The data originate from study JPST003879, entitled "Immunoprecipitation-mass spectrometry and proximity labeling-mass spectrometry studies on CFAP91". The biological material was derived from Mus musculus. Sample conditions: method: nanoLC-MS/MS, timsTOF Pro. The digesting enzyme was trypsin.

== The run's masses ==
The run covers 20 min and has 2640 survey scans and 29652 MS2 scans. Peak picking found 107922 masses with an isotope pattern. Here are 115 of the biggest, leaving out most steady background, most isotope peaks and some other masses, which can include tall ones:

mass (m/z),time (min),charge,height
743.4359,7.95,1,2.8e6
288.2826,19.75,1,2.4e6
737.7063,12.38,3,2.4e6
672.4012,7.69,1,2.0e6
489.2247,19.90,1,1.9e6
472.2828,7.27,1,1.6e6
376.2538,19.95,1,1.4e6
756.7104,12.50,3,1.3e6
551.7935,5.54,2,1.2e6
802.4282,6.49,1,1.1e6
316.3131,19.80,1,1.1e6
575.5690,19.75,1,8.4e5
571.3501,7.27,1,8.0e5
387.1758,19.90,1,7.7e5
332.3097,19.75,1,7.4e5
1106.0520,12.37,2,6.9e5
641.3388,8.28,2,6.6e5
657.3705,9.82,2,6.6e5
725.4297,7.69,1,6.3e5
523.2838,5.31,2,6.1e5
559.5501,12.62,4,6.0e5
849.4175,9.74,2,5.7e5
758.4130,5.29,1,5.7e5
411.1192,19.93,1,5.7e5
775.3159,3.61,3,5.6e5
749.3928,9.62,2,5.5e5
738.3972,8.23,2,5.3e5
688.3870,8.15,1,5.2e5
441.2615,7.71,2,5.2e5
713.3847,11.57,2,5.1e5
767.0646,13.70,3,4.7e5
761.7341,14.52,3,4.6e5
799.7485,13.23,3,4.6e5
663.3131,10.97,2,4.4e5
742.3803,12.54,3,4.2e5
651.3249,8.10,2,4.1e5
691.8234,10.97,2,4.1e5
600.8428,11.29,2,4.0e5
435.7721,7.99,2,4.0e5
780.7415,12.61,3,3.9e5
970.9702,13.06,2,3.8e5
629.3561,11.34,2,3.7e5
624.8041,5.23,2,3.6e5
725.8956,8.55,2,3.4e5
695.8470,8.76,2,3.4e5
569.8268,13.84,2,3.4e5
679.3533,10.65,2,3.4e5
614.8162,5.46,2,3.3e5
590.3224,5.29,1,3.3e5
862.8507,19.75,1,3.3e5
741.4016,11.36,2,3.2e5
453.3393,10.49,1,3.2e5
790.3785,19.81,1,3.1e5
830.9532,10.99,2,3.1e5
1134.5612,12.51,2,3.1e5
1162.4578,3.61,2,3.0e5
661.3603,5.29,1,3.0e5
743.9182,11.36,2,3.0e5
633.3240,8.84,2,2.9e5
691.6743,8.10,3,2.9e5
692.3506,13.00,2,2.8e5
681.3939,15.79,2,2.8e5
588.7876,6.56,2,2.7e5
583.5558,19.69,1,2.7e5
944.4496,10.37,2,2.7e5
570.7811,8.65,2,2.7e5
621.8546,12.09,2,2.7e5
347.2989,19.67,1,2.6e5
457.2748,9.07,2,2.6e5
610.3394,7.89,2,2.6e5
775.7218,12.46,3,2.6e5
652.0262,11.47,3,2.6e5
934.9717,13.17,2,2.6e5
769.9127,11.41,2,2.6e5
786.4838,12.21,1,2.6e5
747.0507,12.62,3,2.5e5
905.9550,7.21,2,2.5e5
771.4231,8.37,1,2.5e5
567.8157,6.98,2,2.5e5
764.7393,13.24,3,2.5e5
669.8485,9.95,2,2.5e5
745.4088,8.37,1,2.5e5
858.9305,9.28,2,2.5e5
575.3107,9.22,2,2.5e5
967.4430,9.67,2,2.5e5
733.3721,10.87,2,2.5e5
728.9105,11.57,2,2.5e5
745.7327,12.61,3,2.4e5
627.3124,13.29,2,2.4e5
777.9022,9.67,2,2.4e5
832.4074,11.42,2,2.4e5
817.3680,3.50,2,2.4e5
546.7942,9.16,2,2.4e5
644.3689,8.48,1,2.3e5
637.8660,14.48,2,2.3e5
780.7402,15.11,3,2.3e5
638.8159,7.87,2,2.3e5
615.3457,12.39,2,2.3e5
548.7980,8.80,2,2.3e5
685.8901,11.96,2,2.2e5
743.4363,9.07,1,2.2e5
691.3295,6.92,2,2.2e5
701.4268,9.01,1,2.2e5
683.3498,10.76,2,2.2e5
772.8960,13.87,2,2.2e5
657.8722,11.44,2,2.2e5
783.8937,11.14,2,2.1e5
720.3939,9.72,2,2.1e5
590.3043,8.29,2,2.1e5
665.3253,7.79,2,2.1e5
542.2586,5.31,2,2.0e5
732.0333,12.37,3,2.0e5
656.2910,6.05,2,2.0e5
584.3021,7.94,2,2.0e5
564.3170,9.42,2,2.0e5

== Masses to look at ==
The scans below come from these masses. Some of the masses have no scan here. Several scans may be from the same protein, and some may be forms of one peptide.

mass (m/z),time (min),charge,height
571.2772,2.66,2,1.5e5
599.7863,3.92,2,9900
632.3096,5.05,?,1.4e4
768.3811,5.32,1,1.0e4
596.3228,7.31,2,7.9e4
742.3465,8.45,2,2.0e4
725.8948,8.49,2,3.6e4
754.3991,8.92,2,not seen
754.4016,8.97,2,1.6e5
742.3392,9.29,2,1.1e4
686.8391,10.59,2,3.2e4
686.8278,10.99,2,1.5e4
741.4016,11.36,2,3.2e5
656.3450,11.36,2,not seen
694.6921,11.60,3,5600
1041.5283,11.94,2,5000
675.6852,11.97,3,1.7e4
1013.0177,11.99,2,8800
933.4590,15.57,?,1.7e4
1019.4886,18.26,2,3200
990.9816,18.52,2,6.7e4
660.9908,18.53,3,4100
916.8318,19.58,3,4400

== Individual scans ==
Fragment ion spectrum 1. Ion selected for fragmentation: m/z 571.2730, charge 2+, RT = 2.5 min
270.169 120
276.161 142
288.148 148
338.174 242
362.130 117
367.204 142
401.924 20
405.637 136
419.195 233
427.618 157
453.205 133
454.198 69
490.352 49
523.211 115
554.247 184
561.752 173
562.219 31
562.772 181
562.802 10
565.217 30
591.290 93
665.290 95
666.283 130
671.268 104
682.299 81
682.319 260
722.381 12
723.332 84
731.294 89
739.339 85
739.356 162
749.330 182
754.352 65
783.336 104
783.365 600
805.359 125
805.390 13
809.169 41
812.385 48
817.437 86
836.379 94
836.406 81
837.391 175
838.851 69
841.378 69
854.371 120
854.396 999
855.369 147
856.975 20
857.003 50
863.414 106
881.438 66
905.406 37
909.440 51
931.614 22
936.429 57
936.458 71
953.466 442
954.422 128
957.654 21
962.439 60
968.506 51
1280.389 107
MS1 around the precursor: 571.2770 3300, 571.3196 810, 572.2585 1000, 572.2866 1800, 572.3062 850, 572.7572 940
Top hit: STVATQTDYR
Probability: 99%
Source protein: Cilia- and flagella-associated protein 91 (Cfap91, Q8BRC6)
Identified fragments:
419.195  y7-NH3++
453.205  y3+
554.247  y4+
562.772  p-NH3++
665.290  y5-NH3+
682.319  y5+
783.365  y6+
836.379  y7-H2O+
854.396  y7+
936.429  y8-NH3+
953.466  y8+

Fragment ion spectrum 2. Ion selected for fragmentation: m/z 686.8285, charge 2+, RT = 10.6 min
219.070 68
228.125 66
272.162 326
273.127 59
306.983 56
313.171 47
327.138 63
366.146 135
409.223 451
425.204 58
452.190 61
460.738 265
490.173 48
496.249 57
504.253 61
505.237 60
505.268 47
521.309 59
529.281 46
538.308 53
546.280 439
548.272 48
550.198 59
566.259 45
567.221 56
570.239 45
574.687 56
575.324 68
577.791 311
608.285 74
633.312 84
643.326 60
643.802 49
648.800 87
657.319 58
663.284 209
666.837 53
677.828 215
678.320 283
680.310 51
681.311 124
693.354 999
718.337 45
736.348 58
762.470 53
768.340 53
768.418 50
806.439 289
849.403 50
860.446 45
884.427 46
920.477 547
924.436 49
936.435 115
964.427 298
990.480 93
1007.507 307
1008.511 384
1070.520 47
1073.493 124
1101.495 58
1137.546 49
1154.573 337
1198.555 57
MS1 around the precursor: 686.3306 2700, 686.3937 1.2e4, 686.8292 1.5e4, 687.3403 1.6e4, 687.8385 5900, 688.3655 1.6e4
Top hit: SMFSNLFHHPR
Probability: 99%
Source protein: Cilia- and flagella-associated protein 91 (Cfap91, Q8BRC6)
Identified fragments:
366.146  b3+
409.223  y3+
460.738  y7++
504.253  y8++
546.280  y4+
550.198  b5-NH3+
567.221  b5+
577.791  y9++
643.326  y10++
663.284  b6-NH3+
677.828  p-H2O++
678.320  p-NH3++
680.310  b6+
693.354  y5+
806.439  y6+
920.477  y7+
936.435  a8+
964.427  b8+
990.480  y8-NH3+
1007.507  y8+
1008.511  y8+ M+1
1073.493  a9+
1101.495  b9+
1137.546  y9-NH3+
1154.573  y9+
1198.555  b10+

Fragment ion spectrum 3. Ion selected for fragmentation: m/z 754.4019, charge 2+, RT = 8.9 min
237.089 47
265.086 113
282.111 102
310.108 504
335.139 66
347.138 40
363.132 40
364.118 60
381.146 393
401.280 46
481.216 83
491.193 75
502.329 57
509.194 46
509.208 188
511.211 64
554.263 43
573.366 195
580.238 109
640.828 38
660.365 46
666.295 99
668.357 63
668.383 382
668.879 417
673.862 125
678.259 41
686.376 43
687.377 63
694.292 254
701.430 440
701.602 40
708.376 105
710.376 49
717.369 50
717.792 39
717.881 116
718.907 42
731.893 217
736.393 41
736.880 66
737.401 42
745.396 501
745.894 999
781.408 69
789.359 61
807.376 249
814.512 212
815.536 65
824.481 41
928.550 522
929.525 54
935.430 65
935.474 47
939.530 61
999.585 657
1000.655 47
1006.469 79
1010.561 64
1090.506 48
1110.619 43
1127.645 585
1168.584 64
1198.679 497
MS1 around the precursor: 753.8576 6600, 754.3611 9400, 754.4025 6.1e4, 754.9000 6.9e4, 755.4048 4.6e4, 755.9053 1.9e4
Top hit: [Carbamidomethyl]-DHAQANIQATLIR
Probability: 75%
Runners-up: D[Carbamidomethyl]HAQANIQATLIR (confidence 10%)
Source protein: Cilia- and flagella-associated protein 91 (Cfap91, Q8BRC6)
Identified fragments (first sequence):
310.108  b2+
381.146  b3+
401.280  y3+
481.216  a4+
491.193  b4-H2O+
502.329  y4+
509.208  b4+
554.263  b10++
573.366  y5+
580.238  b5+
666.295  a6+
668.383  y12++
668.879  y12++ M+1
694.292  b6+
701.430  y6+
745.396  p-H2O++
745.894  p-NH3++
789.359  b7-H2O+
807.376  b7+
814.512  y7+
928.550  y8+
935.430  b8+
999.585  y9+
1006.469  b9+
1090.506  b10-NH3+
1110.619  y10-NH3+
1127.645  y10+
1198.679  y11+

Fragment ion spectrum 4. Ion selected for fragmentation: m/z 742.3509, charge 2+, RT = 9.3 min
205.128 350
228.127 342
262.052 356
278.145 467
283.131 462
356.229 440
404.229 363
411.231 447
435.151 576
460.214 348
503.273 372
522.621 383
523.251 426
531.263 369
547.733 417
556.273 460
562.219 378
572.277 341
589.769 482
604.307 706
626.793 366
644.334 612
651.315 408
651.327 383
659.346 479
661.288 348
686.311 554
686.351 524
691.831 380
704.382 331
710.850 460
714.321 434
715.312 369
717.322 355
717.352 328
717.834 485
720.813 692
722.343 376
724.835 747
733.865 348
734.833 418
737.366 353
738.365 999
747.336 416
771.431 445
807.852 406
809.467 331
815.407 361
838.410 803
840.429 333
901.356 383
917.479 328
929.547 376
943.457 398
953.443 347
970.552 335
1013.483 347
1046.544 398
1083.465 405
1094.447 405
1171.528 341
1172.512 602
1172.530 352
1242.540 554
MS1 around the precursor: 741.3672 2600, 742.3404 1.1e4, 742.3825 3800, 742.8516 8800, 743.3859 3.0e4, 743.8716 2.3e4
Top hit: LQAAM[Oxidation]DTSFQMPK
Probability: 90%
Source protein: Cilia- and flagella-associated protein 91 (Cfap91, Q8BRC6)
Identified fragments:
503.273  y4+
531.263  b5+
737.366  y6+
747.336  b7+
838.410  y7+
953.443  y8+
1083.465  y9-NH3+
1171.528  y10+
1172.530  y10+ M+1
1242.540  y11+

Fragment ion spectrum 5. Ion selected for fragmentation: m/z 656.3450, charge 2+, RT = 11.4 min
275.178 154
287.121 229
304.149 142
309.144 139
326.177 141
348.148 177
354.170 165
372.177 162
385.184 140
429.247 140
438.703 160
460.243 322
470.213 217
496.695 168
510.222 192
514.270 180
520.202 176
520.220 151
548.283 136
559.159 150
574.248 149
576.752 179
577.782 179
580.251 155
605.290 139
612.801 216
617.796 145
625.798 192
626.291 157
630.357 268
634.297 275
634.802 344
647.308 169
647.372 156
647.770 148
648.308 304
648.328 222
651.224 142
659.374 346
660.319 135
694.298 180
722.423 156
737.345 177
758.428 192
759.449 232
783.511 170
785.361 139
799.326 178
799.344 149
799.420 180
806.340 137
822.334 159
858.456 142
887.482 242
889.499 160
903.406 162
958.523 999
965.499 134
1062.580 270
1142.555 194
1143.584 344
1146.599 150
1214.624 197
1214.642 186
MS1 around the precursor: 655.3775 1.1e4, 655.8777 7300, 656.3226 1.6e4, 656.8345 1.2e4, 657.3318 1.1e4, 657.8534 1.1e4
Top hit: PAGQAEVEIIER
Probability: 99%
Source protein: Cilia- and flagella-associated protein 91 (Cfap91, Q8BRC6)
Identified fragments:
354.170  b4+
659.374  y5+
758.428  y6+
887.482  y7+
958.523  y8+
1143.584  y10+
1214.642  y11+

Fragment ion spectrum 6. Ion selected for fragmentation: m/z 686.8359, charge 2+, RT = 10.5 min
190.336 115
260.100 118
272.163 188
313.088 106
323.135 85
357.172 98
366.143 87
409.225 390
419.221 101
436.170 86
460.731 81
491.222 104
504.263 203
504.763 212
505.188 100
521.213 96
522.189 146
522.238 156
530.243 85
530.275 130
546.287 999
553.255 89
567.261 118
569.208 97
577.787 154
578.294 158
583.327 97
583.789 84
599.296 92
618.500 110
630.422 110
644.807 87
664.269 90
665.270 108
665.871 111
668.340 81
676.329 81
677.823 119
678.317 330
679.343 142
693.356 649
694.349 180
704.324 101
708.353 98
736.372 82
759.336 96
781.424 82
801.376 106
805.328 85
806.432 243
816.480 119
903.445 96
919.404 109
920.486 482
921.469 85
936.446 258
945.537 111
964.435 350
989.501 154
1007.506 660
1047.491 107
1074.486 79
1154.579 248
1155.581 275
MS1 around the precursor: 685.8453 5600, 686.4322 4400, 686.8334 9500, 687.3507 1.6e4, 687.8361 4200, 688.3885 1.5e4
Same precursor as scan 2 and at about the same time. The peaks in common include scan 2's y4+, y5+, y6+, y7+, y8+, y8++, y9+ and y9++.
Top hit: SMFSNLFHHPR
Probability: 99%
Source protein: Cilia- and flagella-associated protein 91 (Cfap91, Q8BRC6)
Identified fragments:
366.143  b3+
409.225  y3+
504.263  y8++
504.763  y8++ M+1
546.287  y4+
577.787  y9++
578.294  y9++ M+1
676.329  y5-NH3+
677.823  p-H2O++
678.317  p-NH3++
693.356  y5+
806.432  y6+
903.445  y7-NH3+
920.486  y7+
964.435  b8+
989.501  y8-H2O+
1007.506  y8+
1154.579  y9+
1155.581  y9+ M+1

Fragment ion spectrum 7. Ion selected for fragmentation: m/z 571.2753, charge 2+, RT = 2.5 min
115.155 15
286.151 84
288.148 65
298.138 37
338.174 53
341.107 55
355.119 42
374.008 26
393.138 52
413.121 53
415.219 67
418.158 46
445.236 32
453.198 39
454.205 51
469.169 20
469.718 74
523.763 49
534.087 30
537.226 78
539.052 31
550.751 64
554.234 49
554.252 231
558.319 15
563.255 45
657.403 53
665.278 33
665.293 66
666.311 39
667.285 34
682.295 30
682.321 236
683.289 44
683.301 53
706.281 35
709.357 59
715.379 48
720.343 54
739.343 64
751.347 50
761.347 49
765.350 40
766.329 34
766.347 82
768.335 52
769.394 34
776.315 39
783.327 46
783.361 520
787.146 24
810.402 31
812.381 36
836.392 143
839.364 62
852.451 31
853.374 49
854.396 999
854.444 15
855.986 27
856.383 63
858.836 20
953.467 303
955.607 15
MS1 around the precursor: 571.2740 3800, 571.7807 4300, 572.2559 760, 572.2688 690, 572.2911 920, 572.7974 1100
Same precursor as scan 1 and at about the same time. Shared peaks include that scan's y4+, y5+, y6+, y7+ and y8+.
Top hit: STVATQTDYR
Probability: 99%
Source protein: Cilia- and flagella-associated protein 91 (Cfap91, Q8BRC6)
Identified fragments:
537.226  y4-NH3+
554.252  y4+
665.293  y5-NH3+
682.321  y5+
765.350  y6-H2O+
766.329  y6-NH3+
783.361  y6+
836.392  y7-H2O+
854.396  y7+
953.467  y8+

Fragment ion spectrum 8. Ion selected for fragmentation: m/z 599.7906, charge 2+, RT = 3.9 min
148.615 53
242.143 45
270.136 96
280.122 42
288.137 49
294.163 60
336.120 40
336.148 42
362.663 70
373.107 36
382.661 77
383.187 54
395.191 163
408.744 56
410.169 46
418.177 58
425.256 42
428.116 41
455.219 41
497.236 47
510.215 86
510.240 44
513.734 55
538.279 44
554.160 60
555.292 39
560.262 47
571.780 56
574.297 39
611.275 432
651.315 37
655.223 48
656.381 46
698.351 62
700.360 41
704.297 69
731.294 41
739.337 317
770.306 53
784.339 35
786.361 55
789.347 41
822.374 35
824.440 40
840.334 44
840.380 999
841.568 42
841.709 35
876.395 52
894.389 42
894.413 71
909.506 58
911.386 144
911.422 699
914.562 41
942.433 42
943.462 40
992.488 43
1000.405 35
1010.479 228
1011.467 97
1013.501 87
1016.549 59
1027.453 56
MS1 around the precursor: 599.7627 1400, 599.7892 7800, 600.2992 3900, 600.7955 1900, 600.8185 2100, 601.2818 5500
Relative to scan 7, the neutral mass is about 57.03 Da heavier. Shifted by that mass: that scan's y4+ to 611.275, y5+ to 739.337, y6+ to 840.380, y7+ to 911.422, y8+ to 1010.479.
Top hit: STVATQTD[Carbamidomethyl]YR
Probability: 65%
Source protein: Cilia- and flagella-associated protein 91 (Cfap91, Q8BRC6), if the peptide is right
Identified fragments:
336.120  int(D[Carbamidomethyl]Y)
497.236  y8-NH3++
510.240  y3+
611.275  y4+
739.337  y5+
822.374  y6-H2O+
840.380  y6+
894.389  y7-NH3+
911.422  y7+
992.488  y8-H2O+
1010.479  y8+

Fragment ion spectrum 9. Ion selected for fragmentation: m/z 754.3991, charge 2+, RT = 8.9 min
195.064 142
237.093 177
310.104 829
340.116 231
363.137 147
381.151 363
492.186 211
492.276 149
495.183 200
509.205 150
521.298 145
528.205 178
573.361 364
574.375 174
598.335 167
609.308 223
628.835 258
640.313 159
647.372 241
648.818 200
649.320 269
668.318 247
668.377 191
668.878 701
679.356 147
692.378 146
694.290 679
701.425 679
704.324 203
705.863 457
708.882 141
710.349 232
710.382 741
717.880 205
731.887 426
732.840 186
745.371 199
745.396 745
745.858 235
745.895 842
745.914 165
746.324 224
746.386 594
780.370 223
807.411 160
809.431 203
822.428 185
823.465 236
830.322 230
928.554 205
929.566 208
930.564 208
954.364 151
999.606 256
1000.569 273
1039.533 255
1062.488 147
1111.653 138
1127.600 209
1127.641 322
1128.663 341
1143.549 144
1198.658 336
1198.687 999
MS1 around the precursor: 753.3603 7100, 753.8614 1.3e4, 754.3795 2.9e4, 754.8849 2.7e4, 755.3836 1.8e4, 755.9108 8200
Top hit: [Carbamidomethyl]-DHAQANIQATLIR
Probability: 50%
Runners-up: D[Carbamidomethyl]HAQANIQATLIR (confidence 30%); DH[Carbamidomethyl]AQANIQATLIR (confidence 10%)
Source protein: Cilia- and flagella-associated protein 91 (Cfap91, Q8BRC6)
Identified fragments (first sequence):
363.137  b3-H2O+
381.151  b3+
492.186  b4-NH3+
509.205  b4+
573.361  y5+
668.377  y12++
694.290  b6+
701.425  y6+
745.396  p-H2O++
745.895  p-NH3++
928.554  y8+
999.606  y9+
1127.641  y10+
1198.687  y11+

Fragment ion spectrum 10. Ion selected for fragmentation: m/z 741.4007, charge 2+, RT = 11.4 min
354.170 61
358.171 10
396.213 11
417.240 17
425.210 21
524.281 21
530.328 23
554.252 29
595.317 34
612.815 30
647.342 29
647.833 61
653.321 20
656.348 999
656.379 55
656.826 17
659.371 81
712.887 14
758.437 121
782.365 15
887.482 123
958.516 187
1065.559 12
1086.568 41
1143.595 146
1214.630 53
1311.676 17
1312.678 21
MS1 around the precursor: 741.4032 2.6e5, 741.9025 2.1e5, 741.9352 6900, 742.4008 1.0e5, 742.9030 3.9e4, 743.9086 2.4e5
Compared with scan 5, this peptide measures about 170.11 Da heavier. Recurring here: that scan's y5+, y6+, y7+, y8+, y10+ and y11+. Shifted by that mass: scan 5's b4+ to 524.281 (b6+ here).
Top hit: GLPAGQAEVEIIER
Probability: 99%
Source protein: Cilia- and flagella-associated protein 91 (Cfap91, Q8BRC6)
Identified fragments:
417.240  y3+
425.210  int(PAGQA)
524.281  b6+
530.328  y4+
554.252  int(PAGQAE)
595.317  b7+
647.342  y12-H2O++
647.833  y12-NH3++
656.348  y12++
659.371  y5+
712.887  y13++
758.437  y6+
887.482  y7+
958.516  y8+
1065.559  b11+
1086.568  y9+
1143.595  y10+
1214.630  y11+
1311.676  y12+
1312.678  y12+ M+1

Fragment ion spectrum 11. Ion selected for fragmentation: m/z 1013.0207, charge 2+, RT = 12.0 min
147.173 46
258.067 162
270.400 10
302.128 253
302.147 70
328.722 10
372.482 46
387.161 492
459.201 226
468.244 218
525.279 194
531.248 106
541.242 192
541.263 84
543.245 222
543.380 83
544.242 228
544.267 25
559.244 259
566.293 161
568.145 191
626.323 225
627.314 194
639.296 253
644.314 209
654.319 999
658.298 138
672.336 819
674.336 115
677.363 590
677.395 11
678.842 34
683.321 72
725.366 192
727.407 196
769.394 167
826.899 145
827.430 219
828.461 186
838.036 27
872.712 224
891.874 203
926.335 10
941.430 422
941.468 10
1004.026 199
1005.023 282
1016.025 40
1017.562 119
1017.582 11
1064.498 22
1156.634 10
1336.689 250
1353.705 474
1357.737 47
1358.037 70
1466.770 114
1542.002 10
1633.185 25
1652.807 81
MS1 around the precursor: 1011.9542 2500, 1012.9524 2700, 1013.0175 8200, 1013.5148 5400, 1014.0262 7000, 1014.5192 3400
Top hit: AWEATLPPLNDSVQAEKR
Probability: 60%
Source protein: Cilia- and flagella-associated protein 91 (Cfap91, Q8BRC6), if the peptide is right
Identified fragments:
387.161  b3+
541.242  b5-H2O+
559.244  b5+
654.319  b6-H2O+
672.336  b6+
677.363  y12++
769.394  b7+
1004.026  p-H2O++
1336.689  y12-NH3+
1353.705  y12+
1466.770  y13+

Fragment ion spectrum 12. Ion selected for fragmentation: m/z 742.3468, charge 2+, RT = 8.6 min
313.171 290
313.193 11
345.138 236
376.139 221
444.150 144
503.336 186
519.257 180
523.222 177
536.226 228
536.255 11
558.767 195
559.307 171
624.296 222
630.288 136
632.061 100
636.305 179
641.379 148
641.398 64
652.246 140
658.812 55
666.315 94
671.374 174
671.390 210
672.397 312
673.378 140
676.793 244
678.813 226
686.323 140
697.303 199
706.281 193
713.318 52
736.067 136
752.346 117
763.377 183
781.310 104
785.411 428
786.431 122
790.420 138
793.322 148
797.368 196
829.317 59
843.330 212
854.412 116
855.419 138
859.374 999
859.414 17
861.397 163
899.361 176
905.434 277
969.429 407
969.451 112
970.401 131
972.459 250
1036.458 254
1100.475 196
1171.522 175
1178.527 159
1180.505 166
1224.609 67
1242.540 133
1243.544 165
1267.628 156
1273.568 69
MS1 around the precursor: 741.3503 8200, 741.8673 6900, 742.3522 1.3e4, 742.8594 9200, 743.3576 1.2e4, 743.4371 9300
Top hit: LQAAMDTSFQM[Oxidation]PK
Probability: 99%
Source protein: Cilia- and flagella-associated protein 91 (Cfap91, Q8BRC6)
Identified fragments:
519.257  y4+
630.288  b6+
666.315  y5+
676.793  y12-H2O++
713.318  b7-H2O+
854.412  y7+
905.434  y8-CH4SO+
969.429  y8+
1100.475  y9+
1171.522  y10+
1242.540  y11+
1243.544  y11+ M+1

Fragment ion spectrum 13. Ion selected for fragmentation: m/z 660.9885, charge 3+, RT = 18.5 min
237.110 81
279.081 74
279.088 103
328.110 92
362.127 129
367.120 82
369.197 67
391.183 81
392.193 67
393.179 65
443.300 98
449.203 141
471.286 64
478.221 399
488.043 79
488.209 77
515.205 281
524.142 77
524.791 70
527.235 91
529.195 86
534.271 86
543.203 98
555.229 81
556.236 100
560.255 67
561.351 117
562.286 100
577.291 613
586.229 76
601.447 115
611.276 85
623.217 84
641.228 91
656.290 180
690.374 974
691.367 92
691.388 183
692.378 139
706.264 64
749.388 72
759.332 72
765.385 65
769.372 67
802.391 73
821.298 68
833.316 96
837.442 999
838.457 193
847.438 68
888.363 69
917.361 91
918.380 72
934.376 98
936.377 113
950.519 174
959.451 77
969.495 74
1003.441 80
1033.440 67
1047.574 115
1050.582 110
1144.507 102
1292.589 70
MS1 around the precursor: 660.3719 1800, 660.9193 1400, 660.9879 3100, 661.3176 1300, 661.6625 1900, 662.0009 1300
Top hit: TYDYLYDPLFIVSSER
Probability: 99%
Source protein: Cilia- and flagella-associated protein 91 (Cfap91, Q8BRC6)
Identified fragments:
362.127  b3-H2O+
478.221  y4+
543.203  b4+
560.255  y5-NH3+
577.291  y5+
656.290  b5+
690.374  y6+
837.442  y7+
934.376  b7+
950.519  y8+
1047.574  y9+
1144.507  b9+

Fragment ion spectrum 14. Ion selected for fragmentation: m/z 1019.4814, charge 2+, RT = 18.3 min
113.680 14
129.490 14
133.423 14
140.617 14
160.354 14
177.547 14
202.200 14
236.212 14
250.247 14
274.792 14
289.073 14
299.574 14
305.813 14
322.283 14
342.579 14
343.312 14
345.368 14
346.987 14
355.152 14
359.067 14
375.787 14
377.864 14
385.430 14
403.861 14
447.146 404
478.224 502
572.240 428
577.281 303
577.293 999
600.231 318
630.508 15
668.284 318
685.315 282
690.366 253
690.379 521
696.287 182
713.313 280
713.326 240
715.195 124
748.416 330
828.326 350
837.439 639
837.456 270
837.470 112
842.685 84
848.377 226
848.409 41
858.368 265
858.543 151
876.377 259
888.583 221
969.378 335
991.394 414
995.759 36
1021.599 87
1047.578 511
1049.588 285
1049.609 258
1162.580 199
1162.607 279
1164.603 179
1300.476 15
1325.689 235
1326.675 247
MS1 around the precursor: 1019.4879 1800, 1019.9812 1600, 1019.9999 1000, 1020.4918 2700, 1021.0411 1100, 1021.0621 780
Top hit: [Carbamidomethyl]-TYDYLYDPLFIVSSER
Probability: 35%
Source protein: Cilia- and flagella-associated protein 91 (Cfap91, Q8BRC6), if the peptide is right
Identified fragments:
478.224  y4+
577.293  y5+
600.231  b4+
685.315  a5+
690.379  y6+
713.313  b5+
837.439  y7+
848.377  a6+
858.368  b6-H2O+
876.377  b6+
991.394  b7+
1047.578  y9+
1162.607  y10+
1325.689  y11+

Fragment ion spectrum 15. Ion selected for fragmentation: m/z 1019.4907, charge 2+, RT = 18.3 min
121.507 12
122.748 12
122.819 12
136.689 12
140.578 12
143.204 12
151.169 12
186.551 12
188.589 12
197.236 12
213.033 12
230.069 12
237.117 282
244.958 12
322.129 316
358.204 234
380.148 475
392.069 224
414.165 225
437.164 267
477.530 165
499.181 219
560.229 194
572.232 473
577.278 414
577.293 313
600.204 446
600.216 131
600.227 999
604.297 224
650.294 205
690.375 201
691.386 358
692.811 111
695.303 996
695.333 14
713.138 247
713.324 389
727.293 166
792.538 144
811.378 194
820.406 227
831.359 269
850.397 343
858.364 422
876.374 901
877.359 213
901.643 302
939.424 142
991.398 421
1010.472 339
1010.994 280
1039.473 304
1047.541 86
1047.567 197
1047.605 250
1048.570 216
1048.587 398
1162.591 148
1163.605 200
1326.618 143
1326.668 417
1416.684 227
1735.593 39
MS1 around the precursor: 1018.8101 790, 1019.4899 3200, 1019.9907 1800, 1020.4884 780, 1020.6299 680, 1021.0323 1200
Top hit: [Carbamidomethyl]-TYDYLYDPLFIVSSER
Probability: 35%
Source protein: Cilia- and flagella-associated protein 91 (Cfap91, Q8BRC6), if the peptide is right
Identified fragments:
437.164  b3+
572.232  a4+
577.293  y5+
600.227  b4+
690.375  y6+
695.303  b5-H2O+
858.364  b6-H2O+
876.374  b6+
991.398  b7+
1047.567  y9+
1048.570  y9+ M+1

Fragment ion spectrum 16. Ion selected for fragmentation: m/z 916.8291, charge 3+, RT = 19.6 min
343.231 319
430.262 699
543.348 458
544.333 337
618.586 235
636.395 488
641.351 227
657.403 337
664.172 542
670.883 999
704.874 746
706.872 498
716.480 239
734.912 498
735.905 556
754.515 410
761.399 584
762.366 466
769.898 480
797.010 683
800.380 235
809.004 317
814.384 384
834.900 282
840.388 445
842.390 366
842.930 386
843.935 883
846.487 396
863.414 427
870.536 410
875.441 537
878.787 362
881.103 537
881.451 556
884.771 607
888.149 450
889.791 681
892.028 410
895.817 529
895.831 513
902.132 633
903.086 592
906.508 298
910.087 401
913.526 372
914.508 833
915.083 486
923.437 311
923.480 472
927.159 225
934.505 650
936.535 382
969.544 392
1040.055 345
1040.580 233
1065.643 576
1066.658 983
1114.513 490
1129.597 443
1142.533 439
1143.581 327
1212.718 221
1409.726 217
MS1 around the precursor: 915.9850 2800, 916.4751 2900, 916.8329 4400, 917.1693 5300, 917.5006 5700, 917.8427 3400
Top hit: FFDRPFLPFLQQM[Oxidation]PLNVVLSPVK
Probability: 90%
Source protein: Cilia- and flagella-associated protein 91 (Cfap91, Q8BRC6)
Identified fragments:
343.231  y3+
430.262  y4+
543.348  y5+
670.883  y12++
704.874  b11++
734.912  y13++
913.526  y16++
923.480  b7+
1212.718  y11+

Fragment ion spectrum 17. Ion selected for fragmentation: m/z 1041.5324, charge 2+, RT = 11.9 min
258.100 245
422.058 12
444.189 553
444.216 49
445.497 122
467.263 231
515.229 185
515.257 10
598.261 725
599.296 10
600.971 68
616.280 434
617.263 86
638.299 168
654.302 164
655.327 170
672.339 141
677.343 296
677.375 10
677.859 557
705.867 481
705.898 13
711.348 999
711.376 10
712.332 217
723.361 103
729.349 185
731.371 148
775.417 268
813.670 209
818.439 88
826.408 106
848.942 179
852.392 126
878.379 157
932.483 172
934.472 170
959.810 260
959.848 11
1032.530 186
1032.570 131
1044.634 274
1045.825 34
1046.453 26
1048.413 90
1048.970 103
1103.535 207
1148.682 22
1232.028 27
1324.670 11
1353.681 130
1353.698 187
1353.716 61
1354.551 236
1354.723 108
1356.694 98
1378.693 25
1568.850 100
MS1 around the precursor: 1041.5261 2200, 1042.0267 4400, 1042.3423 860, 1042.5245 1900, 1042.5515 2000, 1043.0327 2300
Top hit: [Carbamidomethyl]-AWEATLPPLNDSVQAEKR
Probability: 40%
Source protein: Cilia- and flagella-associated protein 91 (Cfap91, Q8BRC6), if the peptide is right
Identified fragments:
444.189  b3+
515.229  b4+
515.257  y9-NH3++
598.261  b5-H2O+
616.280  b5+
711.348  b6-H2O+
729.349  b6+
775.417  y14-H2O++
826.408  b7+
932.483  y8+
1032.530  p-H2O++
1353.716  y12+

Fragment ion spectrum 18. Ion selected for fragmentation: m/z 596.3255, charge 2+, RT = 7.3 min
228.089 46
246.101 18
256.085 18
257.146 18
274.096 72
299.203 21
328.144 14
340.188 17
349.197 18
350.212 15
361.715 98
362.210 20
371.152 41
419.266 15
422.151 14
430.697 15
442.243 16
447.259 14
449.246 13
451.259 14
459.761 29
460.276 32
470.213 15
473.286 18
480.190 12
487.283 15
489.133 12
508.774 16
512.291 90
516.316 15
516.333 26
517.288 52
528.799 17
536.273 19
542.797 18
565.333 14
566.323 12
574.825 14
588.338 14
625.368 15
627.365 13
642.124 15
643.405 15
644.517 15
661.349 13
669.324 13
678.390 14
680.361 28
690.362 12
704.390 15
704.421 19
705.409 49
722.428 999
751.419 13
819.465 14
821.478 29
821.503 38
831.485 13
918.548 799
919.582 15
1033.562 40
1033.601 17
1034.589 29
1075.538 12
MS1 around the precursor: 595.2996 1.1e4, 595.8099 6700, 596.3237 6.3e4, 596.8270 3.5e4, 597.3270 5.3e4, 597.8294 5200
Top hit: [Carbamidomethyl]-TDPVPLHVTR
Probability: 85%
Source protein: Cilia- and flagella-associated protein 91 (Cfap91, Q8BRC6)
Identified fragments:
361.715  y6++
371.152  b3+
451.259  y8-NH3++
470.213  b4+
508.774  y9-NH3++
512.291  y4+
517.288  y9++
625.368  y5+
680.361  b6+
704.421  y6-H2O+
705.409  y6-NH3+
722.428  y6+
821.503  y7+
918.548  y8+
1033.562  y9+

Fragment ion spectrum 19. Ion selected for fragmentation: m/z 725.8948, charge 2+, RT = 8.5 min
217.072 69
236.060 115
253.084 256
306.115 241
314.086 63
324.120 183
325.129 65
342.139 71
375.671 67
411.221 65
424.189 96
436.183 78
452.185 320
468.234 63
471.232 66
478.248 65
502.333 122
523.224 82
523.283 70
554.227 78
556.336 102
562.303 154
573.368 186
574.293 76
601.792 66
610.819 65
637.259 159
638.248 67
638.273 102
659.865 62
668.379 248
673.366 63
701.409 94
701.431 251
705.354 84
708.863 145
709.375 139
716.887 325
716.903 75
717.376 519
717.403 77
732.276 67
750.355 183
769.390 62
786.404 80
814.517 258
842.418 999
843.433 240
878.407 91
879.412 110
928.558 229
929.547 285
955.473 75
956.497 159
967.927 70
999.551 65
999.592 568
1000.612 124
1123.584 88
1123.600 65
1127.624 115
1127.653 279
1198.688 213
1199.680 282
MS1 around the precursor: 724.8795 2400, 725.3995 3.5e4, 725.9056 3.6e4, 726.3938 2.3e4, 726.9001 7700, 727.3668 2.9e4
Top hit: DHAQANIQATLIR
Probability: 99%
Source protein: Cilia- and flagella-associated protein 91 (Cfap91, Q8BRC6)
Identified fragments:
306.115  b3-H2O+
452.185  b4+
502.333  y4+
523.224  b5+
556.336  y5-NH3+
573.368  y5+
637.259  b6+
659.865  y12-NH3++
668.379  y12++
701.431  y6+
716.887  p-H2O++
717.376  p-NH3++
750.355  b7+
814.517  y7+
878.407  b8+
928.558  y8+
999.592  y9+
1127.653  y10+
1198.688  y11+

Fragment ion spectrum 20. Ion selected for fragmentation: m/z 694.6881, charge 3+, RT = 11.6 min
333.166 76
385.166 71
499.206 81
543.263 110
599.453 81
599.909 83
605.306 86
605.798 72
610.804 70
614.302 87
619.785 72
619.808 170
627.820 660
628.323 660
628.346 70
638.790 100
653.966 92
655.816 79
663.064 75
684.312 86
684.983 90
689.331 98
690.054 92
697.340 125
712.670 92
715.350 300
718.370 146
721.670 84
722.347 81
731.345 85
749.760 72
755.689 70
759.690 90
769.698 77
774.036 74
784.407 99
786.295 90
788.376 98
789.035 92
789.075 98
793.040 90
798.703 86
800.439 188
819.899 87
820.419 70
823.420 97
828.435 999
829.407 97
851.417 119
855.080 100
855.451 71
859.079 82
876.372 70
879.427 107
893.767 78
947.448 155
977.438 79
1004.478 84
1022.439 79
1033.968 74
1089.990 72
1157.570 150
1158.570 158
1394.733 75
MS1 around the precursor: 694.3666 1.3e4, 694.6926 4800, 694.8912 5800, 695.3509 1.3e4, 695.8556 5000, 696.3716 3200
Top hit: RAWEATLPPLNDSVQAE[Carbamidomethyl]K
Probability: 35%
Source protein: Cilia- and flagella-associated protein 91 (Cfap91, Q8BRC6), if the peptide is right
Identified fragments:
543.263  b4+
614.302  b5+
627.820  y11++
628.323  y11++ M+1
697.340  b6-H2O+
715.350  b6+
718.370  y6+
800.439  a7+
828.435  b7+
947.448  y8+
1157.570  y10+
1158.570  y10+ M+1

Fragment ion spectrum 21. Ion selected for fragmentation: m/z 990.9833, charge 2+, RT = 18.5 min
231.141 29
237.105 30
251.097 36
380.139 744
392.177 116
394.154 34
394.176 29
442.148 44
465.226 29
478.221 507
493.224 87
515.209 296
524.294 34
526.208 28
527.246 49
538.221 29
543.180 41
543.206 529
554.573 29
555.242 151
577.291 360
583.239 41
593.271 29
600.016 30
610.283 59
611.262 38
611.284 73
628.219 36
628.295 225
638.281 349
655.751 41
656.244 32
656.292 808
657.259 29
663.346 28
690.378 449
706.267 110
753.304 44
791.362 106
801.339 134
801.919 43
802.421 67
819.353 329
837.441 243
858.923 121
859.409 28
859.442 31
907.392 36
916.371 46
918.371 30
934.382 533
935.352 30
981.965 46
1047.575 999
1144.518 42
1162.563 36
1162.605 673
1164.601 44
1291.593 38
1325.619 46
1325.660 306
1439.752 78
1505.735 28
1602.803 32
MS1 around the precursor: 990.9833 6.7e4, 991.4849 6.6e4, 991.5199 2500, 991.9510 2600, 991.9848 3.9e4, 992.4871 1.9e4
The same neutral mass as scan 13, in a different charge state and at about the same time. Recurring here: scan 13's b5+, b7+, b9+, y4+, y5+, y6+, y7+ and y9+.
Top hit: TYDYLYDPLFIVSSER
Probability: 99%
Source protein: Cilia- and flagella-associated protein 91 (Cfap91, Q8BRC6)
Identified fragments:
380.139  b3+
392.177  int(DYL)
478.221  y4+
515.209  a4+
524.294  y9++
543.206  b4+
555.242  int(YDYL)
577.291  y5+
628.295  a5+
638.281  b5-H2O+
656.292  b5+
663.346  y11++
690.378  y6+
791.362  a6+
801.339  b6-H2O+
819.353  b6+
837.441  y7+
858.923  y14++
916.371  b7-H2O+
934.382  b7+
981.965  p-H2O++
1047.575  y9+
1144.518  b9+
1162.605  y10+
1291.593  b10+
1325.660  y11+

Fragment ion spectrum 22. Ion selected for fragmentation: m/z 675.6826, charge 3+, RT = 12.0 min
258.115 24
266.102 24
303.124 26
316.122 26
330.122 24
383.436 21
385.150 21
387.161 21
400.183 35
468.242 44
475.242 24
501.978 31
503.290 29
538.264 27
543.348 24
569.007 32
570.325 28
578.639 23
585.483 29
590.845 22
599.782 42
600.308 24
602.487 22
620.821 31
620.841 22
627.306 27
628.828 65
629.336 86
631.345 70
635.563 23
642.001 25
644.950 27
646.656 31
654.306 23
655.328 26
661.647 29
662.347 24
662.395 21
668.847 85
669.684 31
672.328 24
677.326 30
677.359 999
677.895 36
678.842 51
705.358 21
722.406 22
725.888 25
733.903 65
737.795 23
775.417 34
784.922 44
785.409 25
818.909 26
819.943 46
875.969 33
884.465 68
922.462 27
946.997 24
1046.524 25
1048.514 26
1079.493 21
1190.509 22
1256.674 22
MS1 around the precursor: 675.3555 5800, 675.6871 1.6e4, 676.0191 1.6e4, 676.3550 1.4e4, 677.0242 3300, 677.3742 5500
Top hit: AWEATLPPLNDSVQAEKR
Probability: 90%
Source protein: Cilia- and flagella-associated protein 91 (Cfap91, Q8BRC6)
Identified fragments:
387.161  b3+
503.290  y4+
628.828  y11++
631.345  y5+
668.847  y12-NH3++
669.684  p-H2O+++
672.328  b6+
677.359  y12++
733.903  y13++
775.417  y14-H2O++
819.943  y15++
875.969  y16-NH3++
884.465  y16++
1046.524  y9+
1256.674  y11+

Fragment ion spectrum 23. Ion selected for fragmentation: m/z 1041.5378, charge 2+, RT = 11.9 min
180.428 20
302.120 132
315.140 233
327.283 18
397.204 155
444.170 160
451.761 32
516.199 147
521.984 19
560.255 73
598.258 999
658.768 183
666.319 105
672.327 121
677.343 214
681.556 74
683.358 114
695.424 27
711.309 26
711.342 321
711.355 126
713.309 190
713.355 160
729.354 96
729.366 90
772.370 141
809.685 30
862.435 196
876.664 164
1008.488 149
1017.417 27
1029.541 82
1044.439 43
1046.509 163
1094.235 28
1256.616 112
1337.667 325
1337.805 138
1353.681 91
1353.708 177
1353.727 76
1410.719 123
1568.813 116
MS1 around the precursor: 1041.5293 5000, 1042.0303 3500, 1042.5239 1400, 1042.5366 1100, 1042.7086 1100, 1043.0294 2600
Top hit: [Carbamidomethyl]-AWEATLPPLNDSVQAEKR
Probability: 40%
Source protein: Cilia- and flagella-associated protein 91 (Cfap91, Q8BRC6), if the peptide is right
Identified fragments:
315.140  b2+
598.258  b5-H2O+
711.342  b6-H2O+
729.354  b6+
1046.509  y9+
1353.708  y12+

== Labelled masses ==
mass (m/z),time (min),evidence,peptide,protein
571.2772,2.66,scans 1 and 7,STVATQTDYR,Cfap91
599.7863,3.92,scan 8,STVATQTD[Carbamidomethyl]YR (uncertain),"Cfap91, if the peptide is right"
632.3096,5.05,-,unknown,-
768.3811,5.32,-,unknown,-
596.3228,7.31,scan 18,[Carbamidomethyl]-TDPVPLHVTR,Cfap91
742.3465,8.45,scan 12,LQAAMDTSFQM[Oxidation]PK,Cfap91
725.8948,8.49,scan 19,DHAQANIQATLIR,Cfap91
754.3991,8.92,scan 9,[Carbamidomethyl]-DHAQANIQATLIR (site uncertain),Cfap91
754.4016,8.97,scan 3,[Carbamidomethyl]-DHAQANIQATLIR (site uncertain),Cfap91
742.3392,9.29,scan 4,LQAAM[Oxidation]DTSFQMPK,Cfap91
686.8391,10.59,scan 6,SMFSNLFHHPR,Cfap91
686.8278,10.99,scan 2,SMFSNLFHHPR,Cfap91
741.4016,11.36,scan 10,GLPAGQAEVEIIER,Cfap91
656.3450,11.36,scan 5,PAGQAEVEIIER,Cfap91
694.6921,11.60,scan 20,RAWEATLPPLNDSVQAE[Carbamidomethyl]K (only a guess),"Cfap91, if the peptide is right"
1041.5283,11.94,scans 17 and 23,[Carbamidomethyl]-AWEATLPPLNDSVQAEKR (only a guess),"Cfap91, if the peptide is right"
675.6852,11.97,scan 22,AWEATLPPLNDSVQAEKR,Cfap91
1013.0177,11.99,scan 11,AWEATLPPLNDSVQAEKR (uncertain),"Cfap91, if the peptide is right"
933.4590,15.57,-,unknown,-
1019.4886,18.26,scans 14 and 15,[Carbamidomethyl]-TYDYLYDPLFIVSSER (only a guess),"Cfap91, if the peptide is right"
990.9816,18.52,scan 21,TYDYLYDPLFIVSSER,Cfap91
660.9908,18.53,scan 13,TYDYLYDPLFIVSSER,Cfap91
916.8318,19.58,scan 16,FFDRPFLPFLQQM[Oxidation]PLNVVLSPVK,Cfap91

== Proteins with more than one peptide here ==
- Scans 1, 2, 3, 4, 5, 6, 7, 9, 10, 12, 13, 16, 18, 19, 21 and 22: 10 peptides of Cilia- and flagella-associated protein 91 (Cfap91, Q8BRC6). These scans cover residues 35-63, 74-84, 92-101, 116-128, 144-166, 186-195, 229-242 and 248-265 of its 783 residues. Scans 8, 11, 14, 15, 17, 20 and 23 may belong here too.